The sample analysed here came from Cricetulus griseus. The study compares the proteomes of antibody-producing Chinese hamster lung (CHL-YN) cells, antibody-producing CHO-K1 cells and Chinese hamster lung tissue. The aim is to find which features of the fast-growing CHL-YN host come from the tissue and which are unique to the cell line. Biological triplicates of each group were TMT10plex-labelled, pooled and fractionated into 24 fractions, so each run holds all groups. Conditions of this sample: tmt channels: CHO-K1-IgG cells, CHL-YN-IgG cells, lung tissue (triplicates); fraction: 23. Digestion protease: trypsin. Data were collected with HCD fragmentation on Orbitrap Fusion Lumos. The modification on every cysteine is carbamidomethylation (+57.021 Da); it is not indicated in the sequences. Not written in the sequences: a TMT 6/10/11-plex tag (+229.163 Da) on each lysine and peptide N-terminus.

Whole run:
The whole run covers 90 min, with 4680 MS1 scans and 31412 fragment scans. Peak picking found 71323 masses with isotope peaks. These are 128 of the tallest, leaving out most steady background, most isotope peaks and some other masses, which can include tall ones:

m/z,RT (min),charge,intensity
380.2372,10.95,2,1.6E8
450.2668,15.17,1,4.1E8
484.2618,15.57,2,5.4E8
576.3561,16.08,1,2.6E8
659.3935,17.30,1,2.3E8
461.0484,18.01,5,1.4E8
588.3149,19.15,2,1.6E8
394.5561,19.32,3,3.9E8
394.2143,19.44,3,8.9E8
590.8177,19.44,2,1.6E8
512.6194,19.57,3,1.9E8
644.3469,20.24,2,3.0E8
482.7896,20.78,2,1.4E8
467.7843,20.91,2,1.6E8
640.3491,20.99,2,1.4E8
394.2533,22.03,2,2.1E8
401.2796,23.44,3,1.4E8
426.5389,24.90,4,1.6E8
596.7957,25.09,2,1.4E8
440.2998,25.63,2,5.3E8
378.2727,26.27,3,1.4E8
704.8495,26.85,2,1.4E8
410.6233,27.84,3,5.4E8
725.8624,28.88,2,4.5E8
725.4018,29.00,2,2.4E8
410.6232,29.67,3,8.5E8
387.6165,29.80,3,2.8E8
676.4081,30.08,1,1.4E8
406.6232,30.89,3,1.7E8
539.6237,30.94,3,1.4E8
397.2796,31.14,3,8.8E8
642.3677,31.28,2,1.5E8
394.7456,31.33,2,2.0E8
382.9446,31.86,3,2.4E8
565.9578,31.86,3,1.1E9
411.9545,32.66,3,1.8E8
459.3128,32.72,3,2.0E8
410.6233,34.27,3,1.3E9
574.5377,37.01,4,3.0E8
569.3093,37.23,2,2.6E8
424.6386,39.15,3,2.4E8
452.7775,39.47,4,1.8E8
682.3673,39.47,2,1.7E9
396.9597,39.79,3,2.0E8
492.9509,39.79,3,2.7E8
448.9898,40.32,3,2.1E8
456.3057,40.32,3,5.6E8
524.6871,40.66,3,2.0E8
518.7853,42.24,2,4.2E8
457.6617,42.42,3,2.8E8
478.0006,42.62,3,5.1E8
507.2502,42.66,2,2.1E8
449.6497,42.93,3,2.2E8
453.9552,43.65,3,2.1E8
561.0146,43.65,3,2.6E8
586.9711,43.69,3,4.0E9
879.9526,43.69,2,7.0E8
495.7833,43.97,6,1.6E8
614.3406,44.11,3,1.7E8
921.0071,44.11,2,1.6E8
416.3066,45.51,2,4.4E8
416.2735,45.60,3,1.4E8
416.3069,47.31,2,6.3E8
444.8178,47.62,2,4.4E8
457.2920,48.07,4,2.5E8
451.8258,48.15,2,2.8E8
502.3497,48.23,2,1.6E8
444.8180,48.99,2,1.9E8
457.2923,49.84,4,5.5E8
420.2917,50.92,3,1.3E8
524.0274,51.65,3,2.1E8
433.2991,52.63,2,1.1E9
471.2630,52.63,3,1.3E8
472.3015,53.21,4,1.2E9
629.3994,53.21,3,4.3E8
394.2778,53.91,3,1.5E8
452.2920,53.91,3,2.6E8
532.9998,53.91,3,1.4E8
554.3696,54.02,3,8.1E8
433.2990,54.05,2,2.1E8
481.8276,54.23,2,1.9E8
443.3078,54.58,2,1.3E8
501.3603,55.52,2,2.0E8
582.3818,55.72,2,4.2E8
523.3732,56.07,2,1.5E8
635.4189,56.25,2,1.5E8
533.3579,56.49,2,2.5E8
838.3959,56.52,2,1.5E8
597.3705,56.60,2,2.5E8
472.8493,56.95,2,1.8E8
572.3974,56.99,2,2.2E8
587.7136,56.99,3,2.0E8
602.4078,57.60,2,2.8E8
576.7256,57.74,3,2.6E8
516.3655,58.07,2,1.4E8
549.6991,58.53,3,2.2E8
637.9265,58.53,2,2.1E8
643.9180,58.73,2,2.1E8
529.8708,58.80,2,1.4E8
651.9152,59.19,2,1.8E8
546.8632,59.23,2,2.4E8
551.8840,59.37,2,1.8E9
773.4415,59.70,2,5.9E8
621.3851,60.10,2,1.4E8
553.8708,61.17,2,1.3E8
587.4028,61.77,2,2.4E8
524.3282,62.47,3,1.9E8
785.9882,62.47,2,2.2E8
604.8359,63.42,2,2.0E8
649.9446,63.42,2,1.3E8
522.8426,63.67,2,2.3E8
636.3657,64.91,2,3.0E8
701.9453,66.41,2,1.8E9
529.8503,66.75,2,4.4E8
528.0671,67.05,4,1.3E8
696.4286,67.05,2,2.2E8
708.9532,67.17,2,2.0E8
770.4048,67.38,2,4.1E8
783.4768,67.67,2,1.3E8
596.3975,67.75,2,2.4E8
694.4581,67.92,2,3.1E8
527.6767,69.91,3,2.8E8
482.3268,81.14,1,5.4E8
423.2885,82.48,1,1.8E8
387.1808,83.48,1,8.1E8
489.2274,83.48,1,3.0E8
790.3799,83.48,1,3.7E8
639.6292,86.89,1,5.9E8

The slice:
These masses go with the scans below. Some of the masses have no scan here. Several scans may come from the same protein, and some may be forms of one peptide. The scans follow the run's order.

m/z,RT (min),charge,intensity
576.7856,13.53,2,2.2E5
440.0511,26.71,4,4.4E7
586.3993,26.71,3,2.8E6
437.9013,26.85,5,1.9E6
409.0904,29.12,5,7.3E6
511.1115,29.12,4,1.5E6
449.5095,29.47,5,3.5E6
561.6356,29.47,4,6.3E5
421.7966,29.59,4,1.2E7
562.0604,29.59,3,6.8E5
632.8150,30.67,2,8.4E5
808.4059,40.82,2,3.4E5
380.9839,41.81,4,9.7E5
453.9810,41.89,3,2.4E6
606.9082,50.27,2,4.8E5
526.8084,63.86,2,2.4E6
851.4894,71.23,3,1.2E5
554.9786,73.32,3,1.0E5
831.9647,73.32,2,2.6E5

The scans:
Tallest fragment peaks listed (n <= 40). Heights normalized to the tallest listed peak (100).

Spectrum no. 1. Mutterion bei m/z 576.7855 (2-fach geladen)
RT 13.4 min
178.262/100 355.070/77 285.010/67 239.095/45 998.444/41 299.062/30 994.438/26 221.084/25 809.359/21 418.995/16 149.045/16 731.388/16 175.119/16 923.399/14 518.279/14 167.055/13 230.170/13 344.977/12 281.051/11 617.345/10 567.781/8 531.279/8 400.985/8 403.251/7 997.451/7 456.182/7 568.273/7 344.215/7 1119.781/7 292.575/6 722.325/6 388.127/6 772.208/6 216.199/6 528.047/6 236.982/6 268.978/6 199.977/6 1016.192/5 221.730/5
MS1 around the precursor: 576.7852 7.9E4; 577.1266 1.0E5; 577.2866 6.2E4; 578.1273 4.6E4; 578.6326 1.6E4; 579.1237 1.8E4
Identified fragments: y1 175.12 | intact tag 230.17 | b1 344.22 | a2 403.25 | b3 518.28 | prec-18^2+ 567.78 | prec-17^2+ 568.27 | b4 617.35 | y6 722.33 | b5 731.39 | y7 809.36
Ranking:
1. NSSVNCSR - 99%
Protein: ETS-related transcription factor Elf-2 isoform X8 (Elf2, A0A061IIS5)

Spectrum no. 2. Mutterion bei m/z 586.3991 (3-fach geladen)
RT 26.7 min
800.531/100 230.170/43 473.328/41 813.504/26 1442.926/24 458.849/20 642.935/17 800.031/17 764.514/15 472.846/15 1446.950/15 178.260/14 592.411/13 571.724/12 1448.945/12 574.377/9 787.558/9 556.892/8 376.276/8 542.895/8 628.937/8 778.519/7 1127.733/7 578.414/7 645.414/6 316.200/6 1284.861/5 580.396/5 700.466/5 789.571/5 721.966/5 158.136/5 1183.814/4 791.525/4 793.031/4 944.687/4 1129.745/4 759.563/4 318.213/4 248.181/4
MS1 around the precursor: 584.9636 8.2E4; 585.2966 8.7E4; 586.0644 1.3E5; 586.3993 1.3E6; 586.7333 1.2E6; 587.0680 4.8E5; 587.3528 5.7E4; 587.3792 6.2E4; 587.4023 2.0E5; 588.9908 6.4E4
Identified fragments: intact tag 230.17 | y1 376.28 | b2^2+ 472.85 | y2 473.33 | b4^2+ 556.89 | y3 574.38 | prec-18^3+ 580.40 | b5^2+ 592.41 | b6^2+ 642.94 | y4 645.41 | y6 813.50 | b2 944.69 | b5 1183.81 | b6 1284.86
Ranking:
1. KKPAATPK - 99%
Protein: Histone H1.0 (LOC100752547, G3I501)

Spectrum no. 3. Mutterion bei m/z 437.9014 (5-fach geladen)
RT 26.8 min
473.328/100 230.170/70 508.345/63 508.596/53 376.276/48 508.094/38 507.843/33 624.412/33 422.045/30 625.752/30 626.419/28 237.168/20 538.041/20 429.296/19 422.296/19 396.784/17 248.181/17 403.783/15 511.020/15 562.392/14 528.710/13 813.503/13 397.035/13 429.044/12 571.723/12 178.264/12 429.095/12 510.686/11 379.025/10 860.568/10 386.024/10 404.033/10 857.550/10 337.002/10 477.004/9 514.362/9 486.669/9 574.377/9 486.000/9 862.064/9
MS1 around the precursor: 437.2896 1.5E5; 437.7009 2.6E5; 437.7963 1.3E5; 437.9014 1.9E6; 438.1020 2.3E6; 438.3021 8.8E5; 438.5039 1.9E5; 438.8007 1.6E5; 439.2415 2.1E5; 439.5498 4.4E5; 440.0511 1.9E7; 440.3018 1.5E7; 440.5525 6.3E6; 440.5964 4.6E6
Compared with scan 2, the neutral mass is about 428.30 Da heavier. The peaks in common include scan 2's y1, y2, y3 and y6.
Identified fragments: intact tag 230.17 | y2^2+ 237.17 | y1 376.28 | y2 473.33 | b6^3+ 514.36 | b7^3+ 538.04 | b8^3+ 571.72 | y3 574.38 | y6 813.50
Ranking:
1. AKKKPAATPK - 98%
Protein: Histone H1.0 (LOC100752547, G3I501)

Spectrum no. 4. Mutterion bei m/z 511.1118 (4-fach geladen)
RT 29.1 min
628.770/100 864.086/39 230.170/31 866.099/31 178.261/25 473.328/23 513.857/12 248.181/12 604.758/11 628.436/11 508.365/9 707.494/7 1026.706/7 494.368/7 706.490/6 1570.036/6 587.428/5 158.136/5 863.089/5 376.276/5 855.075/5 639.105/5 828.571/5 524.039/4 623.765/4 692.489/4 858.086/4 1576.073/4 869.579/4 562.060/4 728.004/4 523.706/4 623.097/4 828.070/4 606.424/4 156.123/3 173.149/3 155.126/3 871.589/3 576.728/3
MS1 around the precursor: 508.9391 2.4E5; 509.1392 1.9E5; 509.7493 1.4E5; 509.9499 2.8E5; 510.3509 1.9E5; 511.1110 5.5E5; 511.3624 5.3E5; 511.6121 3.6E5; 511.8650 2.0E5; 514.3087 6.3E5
Identified fragments: intact tag 230.17 | y1 376.28 | y2 473.33 | b3^2+ 508.37 | y5^2+ 513.86 | b6^3+ 523.71 | b6^3+ M+1 524.04 | b1 587.43 | b5^2+ 606.42 | y6^2+ 692.49 | y7^2+ 728.00 | y5 1026.71
Ranking:
1. KAKPVKPK - 99%
Protein: Histone H1.0 (LOC100752547, G3I501)

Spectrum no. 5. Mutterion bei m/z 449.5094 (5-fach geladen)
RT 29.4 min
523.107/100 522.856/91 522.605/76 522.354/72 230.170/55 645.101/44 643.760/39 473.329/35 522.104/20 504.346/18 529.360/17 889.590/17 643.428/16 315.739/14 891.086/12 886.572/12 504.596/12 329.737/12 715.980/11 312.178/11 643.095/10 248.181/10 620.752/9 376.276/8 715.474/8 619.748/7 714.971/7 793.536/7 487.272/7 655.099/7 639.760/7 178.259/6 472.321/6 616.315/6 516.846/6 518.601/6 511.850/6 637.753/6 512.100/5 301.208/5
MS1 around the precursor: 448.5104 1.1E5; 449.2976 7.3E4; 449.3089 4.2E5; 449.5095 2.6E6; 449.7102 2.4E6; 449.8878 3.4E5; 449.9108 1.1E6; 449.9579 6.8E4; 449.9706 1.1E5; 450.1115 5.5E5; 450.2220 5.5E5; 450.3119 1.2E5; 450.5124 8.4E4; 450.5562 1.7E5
Identified fragments: intact tag 230.17 | b1 301.21 | b2^2+ 329.74 | y1 376.28 | y2 473.33 | y5^2+ 516.85 | y8^3+ 529.36 | y8^2+ 793.54
Ranking:
1. AKPVKTTKPK - 90%
Protein: Histone H1.0 (LOC100752547, G3I501)

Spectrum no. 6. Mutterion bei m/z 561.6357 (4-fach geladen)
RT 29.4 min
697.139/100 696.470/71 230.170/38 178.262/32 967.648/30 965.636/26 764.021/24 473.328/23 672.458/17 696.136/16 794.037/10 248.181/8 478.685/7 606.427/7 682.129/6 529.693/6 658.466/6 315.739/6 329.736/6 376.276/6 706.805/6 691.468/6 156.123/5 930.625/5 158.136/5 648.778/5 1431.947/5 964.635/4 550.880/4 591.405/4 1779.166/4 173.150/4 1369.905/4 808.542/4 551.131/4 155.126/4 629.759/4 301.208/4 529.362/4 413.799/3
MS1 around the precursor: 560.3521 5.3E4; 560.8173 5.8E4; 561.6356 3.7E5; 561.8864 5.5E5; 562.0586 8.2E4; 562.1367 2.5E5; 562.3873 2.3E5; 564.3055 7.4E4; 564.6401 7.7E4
Same neutral mass as scan 5, in a different charge state and at about the same time. Recurring here: that scan's b1, b2^2+, y1, y2 and y8^3+.
Identified fragments: intact tag 230.17 | b1 301.21 | b2^2+ 329.74 | y1 376.28 | y2 473.33 | y8^3+ 529.36 | y8^3+ M+1 529.69 | b5^2+ 606.43 | b2 658.47
Ranking:
1. AKPVKTTKPK - 90%
Protein: Histone H1.0 (LOC100752547, G3I501)

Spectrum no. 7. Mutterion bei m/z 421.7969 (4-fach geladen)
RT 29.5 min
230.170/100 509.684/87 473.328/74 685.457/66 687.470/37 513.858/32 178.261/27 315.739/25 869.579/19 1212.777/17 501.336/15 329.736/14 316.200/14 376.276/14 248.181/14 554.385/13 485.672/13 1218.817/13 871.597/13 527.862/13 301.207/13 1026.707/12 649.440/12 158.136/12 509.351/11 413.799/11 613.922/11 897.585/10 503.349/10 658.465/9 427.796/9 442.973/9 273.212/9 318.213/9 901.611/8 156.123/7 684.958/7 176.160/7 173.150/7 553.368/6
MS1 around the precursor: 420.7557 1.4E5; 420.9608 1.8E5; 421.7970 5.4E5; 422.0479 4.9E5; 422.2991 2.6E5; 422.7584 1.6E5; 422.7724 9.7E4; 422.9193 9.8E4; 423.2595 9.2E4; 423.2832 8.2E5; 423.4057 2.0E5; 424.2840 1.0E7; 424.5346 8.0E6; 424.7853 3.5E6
Compared with scan 4, this peptide measures about 357.26 Da lighter. The peaks in common include scan 4's y1, y2, y5 and y5^2+. Shifted by that mass, divided by the ion's charge: scan 4's b3^2+ to 329.74 (b2^2+ here), b5^2+ to 427.80 (b4^2+ here).
Identified fragments: intact tag 230.17 | a1 273.21 | b1 301.21 | b2^2+ 329.74 | y1 376.28 | b4^2+ 427.80 | y2 473.33 | y5^2+ 513.86 | internal KPV 554.39 | b2 658.47 | y5 1026.71
Ranking:
1. AKPVKPK - 99%
Protein: Histone H1.0 (LOC100752547, G3I501)

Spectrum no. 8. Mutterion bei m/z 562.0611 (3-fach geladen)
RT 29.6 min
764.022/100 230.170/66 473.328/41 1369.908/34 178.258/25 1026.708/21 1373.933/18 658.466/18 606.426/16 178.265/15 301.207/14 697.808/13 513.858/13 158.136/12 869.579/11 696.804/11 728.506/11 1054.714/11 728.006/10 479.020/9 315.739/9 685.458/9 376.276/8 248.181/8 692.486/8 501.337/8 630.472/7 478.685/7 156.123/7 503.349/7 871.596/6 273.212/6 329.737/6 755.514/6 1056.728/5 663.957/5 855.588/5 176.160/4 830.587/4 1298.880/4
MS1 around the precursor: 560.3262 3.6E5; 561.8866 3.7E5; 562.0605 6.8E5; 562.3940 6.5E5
Same neutral mass as scan 7, at another charge and at about the same time. Recurring here: that scan's b1, b2, b2^2+, y1, y2, y5 and y5^2+.
Identified fragments: intact tag 230.17 | a1 273.21 | b1 301.21 | b2^2+ 329.74 | y1 376.28 | y2 473.33 | y5^2+ 513.86 | b5^2+ 606.43 | a2 630.47 | b2 658.47 | y6^2+ 692.49 | b3 755.51 | y3 830.59 | y5 1026.71
Ranking:
1. AKPVKPK - 99%
Protein: Histone H1.0 (LOC100752547, G3I501)

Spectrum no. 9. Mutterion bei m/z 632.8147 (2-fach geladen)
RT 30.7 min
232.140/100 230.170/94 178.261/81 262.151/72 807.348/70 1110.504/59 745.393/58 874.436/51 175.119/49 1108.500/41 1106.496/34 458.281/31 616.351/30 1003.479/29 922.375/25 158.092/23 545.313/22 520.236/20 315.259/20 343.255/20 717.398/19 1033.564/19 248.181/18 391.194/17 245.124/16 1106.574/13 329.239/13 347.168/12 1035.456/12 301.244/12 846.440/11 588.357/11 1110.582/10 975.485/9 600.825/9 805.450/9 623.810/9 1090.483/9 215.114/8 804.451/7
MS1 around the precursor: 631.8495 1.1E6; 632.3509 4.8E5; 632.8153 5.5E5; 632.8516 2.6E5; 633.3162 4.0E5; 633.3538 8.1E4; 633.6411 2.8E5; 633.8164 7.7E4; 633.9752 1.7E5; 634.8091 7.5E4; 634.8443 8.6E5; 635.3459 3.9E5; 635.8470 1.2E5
Identified fragments: y1-17 158.09 | y1 175.12 | intact tag 230.17 | y2-17 245.12 | y2 262.15 | a1 315.26 | b1 343.26 | y3 391.19 | b2 458.28 | y4 520.24 | b3 545.31 | a4 588.36 | b4 616.35 | prec-18^2+ 623.81 | a5 717.40 | b5 745.39 | y7 807.35 | a6 846.44 | b6 874.44 | y8 922.38 | a7 975.49 | b7 1003.48
Ranking:
1. LDSAEEESR - 99%
Protein: TELO2 interacting protein 2 (Tti2, A0A8C2M6D1)

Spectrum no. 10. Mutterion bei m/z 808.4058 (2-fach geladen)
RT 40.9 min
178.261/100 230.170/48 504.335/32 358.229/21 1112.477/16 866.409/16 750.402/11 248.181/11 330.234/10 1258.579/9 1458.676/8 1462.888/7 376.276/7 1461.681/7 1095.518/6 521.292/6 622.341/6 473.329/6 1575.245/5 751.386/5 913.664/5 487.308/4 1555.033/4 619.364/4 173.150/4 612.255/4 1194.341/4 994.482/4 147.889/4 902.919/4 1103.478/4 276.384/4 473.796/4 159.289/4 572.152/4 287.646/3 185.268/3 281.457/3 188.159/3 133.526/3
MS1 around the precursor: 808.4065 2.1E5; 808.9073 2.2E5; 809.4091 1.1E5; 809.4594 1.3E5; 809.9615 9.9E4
Identified fragments: intact tag 230.17 | a1 330.23 | b1 358.23 | y1 376.28 | y2-17 487.31 | y2 504.34 | b2 521.29 | y3 619.36 | b3 622.34 | y4 750.40 | b4 751.39 | b5 866.41 | y7 1095.52 | b7 1112.48 | y8 1258.58
Ranking:
1. QYTEDMDQK - 99%
Protein: GATOR2 complex protein MIOS (Mios, G3HJI0)

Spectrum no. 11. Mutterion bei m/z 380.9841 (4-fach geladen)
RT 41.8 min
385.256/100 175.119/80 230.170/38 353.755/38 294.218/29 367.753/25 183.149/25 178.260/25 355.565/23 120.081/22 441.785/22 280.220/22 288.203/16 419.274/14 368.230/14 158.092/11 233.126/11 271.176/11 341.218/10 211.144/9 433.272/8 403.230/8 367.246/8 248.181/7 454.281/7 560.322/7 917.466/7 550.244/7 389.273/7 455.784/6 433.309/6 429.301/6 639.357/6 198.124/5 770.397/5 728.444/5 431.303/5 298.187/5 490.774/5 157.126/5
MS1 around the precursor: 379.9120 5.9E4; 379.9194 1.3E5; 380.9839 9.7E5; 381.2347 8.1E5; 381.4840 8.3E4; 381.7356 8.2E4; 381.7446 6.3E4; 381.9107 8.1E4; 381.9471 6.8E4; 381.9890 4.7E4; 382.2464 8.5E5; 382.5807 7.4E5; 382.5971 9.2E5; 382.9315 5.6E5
Identified fragments: imm F 120.08 | y1-17 158.09 | y1 175.12 | internal PI-28 183.15 | internal PI 211.14 | intact tag 230.17 | y2-17 271.18 | y2 288.20 | b1^2+ 294.22 | b4^3+ 341.22 | y3-18 367.25 | b2^2+ 367.75 | y3-17 368.23 | y3 385.26 | b3^2+ 433.27 | internal FMRD 550.24 | b5-17^2+ 560.32 | y5-17 639.36 | y6-17 770.40 | y7-17 917.47
Ranking:
1. KFMRDPIR - 99%
Protein: RNA helicase (LOC100769812, A0A8C2LSK1)

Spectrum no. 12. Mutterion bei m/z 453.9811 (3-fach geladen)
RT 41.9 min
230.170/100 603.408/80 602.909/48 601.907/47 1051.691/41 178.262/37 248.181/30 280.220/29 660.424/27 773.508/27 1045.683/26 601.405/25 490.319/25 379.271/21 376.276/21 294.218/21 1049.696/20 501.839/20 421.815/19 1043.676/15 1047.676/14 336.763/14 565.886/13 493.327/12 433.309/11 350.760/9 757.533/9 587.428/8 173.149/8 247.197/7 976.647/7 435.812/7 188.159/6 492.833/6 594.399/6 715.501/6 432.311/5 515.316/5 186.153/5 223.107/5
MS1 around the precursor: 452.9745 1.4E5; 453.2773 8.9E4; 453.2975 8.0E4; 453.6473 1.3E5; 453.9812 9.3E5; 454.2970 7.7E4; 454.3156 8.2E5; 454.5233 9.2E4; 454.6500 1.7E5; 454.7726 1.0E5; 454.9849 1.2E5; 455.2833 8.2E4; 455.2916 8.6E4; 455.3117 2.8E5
Identified fragments: -
Ranking: not identified

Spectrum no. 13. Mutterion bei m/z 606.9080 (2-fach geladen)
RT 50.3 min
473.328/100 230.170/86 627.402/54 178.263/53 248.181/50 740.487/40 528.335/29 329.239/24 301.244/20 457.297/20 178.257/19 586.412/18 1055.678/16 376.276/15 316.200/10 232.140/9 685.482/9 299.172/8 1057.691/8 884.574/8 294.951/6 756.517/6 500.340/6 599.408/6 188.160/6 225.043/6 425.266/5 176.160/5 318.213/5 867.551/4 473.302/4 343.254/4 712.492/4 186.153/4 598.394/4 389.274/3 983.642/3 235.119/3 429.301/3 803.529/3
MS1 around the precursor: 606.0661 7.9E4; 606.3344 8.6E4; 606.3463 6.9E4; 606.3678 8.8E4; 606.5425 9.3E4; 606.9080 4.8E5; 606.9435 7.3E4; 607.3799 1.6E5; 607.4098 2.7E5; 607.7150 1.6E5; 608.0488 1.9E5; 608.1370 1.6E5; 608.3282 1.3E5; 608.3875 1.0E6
Identified fragments: intact tag 230.17 | internal QAV 299.17 | a1 301.24 | b1 329.24 | y1 376.28 | a2 429.30 | b2 457.30 | y2 473.33 | a3 500.34 | b3 528.34 | y3 586.41 | prec-17^2+ 598.39 | a4 599.41 | b4 627.40 | y4 685.48 | a5 712.49 | b5 740.49 | y5 756.52 | y6-17 867.55 | y6 884.57
Ranking:
1. VQAVIPK - 99%
Protein: Pulmonary surfactant-associated protein B (Sftpb, A0A8C2MPV0)

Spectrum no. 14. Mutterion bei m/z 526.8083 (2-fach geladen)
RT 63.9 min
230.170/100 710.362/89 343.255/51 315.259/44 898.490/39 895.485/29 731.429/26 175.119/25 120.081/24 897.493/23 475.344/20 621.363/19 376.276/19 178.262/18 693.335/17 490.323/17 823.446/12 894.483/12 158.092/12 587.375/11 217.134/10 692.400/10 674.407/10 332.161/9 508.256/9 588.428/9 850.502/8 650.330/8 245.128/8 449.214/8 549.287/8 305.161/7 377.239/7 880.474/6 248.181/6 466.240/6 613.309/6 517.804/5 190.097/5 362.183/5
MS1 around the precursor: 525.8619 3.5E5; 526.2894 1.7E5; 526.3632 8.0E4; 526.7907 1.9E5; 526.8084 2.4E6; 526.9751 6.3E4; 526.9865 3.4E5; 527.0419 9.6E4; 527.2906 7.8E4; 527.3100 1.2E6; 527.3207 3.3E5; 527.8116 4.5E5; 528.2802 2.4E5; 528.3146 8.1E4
Identified fragments: imm F 120.08 | y1-17 158.09 | y1 175.12 | internal PF-28 217.13 | intact tag 230.17 | internal PF 245.13 | y2-17 305.16 | a1 315.26 | internal PFS 332.16 | b1 343.26 | y3-17 362.18 | y4-17 449.21 | y4 466.24 | prec-18^2+ 517.80 | b3 587.38 | y5 613.31 | b4 674.41 | y6-17 693.34 | y6 710.36 | b5 731.43
Ranking:
1. LPFSGFR - 99%
Protein: m7GpppX diphosphatase (Dcps, G3HFJ1)

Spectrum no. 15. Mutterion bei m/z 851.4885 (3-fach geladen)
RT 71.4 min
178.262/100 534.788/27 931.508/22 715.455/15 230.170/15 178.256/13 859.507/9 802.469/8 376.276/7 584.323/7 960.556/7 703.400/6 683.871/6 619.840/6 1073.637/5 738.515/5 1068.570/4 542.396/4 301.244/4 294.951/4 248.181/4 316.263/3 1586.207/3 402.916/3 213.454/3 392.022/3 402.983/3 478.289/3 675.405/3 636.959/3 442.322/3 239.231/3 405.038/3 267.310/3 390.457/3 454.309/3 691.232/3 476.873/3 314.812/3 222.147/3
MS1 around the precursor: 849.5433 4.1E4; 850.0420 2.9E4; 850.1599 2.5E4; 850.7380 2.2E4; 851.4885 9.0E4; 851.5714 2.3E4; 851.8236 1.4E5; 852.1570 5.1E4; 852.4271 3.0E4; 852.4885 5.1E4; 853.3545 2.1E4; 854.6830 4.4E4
Identified fragments: intact tag 230.17 | y1 376.28 | b7^2+ 534.79 | b8^2+ 584.32 | b9^2+ 619.84 | a4 675.41 | b10^2+ 683.87 | b4 703.40 | y4 715.46 | b5 802.47 | y6 859.51 | b6 931.51 | y7 960.56 | b7 1068.57 | y8 1073.64
Ranking:
1. TPFQVEHVAQLLTGSPELK - 99%
Protein: m7GpppX diphosphatase (Dcps, G3HFJ1)

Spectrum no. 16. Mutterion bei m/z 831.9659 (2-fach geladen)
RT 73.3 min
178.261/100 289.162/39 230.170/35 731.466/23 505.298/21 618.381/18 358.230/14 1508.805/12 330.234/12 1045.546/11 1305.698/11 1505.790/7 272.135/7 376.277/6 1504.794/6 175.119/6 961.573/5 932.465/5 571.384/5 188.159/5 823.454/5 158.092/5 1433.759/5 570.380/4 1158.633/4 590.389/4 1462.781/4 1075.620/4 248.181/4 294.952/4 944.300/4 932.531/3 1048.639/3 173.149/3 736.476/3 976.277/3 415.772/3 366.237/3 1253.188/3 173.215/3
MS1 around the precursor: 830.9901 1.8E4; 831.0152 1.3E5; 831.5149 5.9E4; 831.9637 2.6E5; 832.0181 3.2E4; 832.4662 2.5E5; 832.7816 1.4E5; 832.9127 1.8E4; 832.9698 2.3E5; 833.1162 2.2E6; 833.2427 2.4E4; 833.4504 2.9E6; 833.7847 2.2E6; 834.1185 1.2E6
Identified fragments: y1-17 158.09 | y1 175.12 | intact tag 230.17 | y2-17 272.14 | y2 289.16 | a1 330.23 | b1 358.23 | b2 505.30 | a3 590.39 | b3 618.38 | b4 731.47 | prec-17^2+ 823.45 | y8 932.47 | b6 961.57 | y9 1045.55 | b7 1075.62 | y10 1158.63 | y11 1305.70
Ranking:
1. QFILVMNALDNR - 99%
Protein: SUMO-activating enzyme subunit 2 (I79_014638, G3HUM5)

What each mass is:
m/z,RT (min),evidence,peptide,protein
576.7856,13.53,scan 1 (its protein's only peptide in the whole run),NSSVNCSR,Elf2 (rests on one peptide)
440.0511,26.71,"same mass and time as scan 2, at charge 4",KKPAATPK,Histone H1.0 (G3I501)
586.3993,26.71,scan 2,KKPAATPK,Histone H1.0 (G3I501)
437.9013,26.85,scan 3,AKKKPAATPK,Histone H1.0 (G3I501)
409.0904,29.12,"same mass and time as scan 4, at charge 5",KAKPVKPK,Histone H1.0 (G3I501)
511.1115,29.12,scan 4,KAKPVKPK,Histone H1.0 (G3I501)
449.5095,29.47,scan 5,AKPVKTTKPK,Histone H1.0 (G3I501)
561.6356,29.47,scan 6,AKPVKTTKPK,Histone H1.0 (G3I501)
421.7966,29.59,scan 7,AKPVKPK,Histone H1.0 (G3I501)
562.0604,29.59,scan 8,AKPVKPK,Histone H1.0 (G3I501)
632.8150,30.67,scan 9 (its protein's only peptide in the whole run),LDSAEEESR,Tti2 (rests on one peptide)
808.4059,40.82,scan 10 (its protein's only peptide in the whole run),QYTEDMDQK,Mios (rests on one peptide)
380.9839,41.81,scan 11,KFMRDPIR,RNA helicase (A0A8C2LSK1)
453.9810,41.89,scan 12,no label,-
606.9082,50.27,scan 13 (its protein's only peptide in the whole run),VQAVIPK,Sftpb (rests on one peptide)
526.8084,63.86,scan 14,LPFSGFR,Dcps
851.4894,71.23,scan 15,TPFQVEHVAQLLTGSPELK,Dcps
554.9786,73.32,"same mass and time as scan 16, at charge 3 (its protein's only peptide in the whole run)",QFILVMNALDNR,SUMO-activating enzyme subunit 2 (G3HUM5) (rests on one peptide)
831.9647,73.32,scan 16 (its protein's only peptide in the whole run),QFILVMNALDNR,SUMO-activating enzyme subunit 2 (G3HUM5) (rests on one peptide)

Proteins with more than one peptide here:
- Scans 2, 3, 4, 5, 6, 7 and 8: 5 peptides of Histone H1.0 (LOC100752547, G3I501). These scans cover residues 146-155 and 165-182 of its 194 residues.
- Scans 14 and 15: 2 peptides of m7GpppX diphosphatase (Dcps, G3HFJ1). These scans cover residues 41-47 and 86-104 of its 339 residues.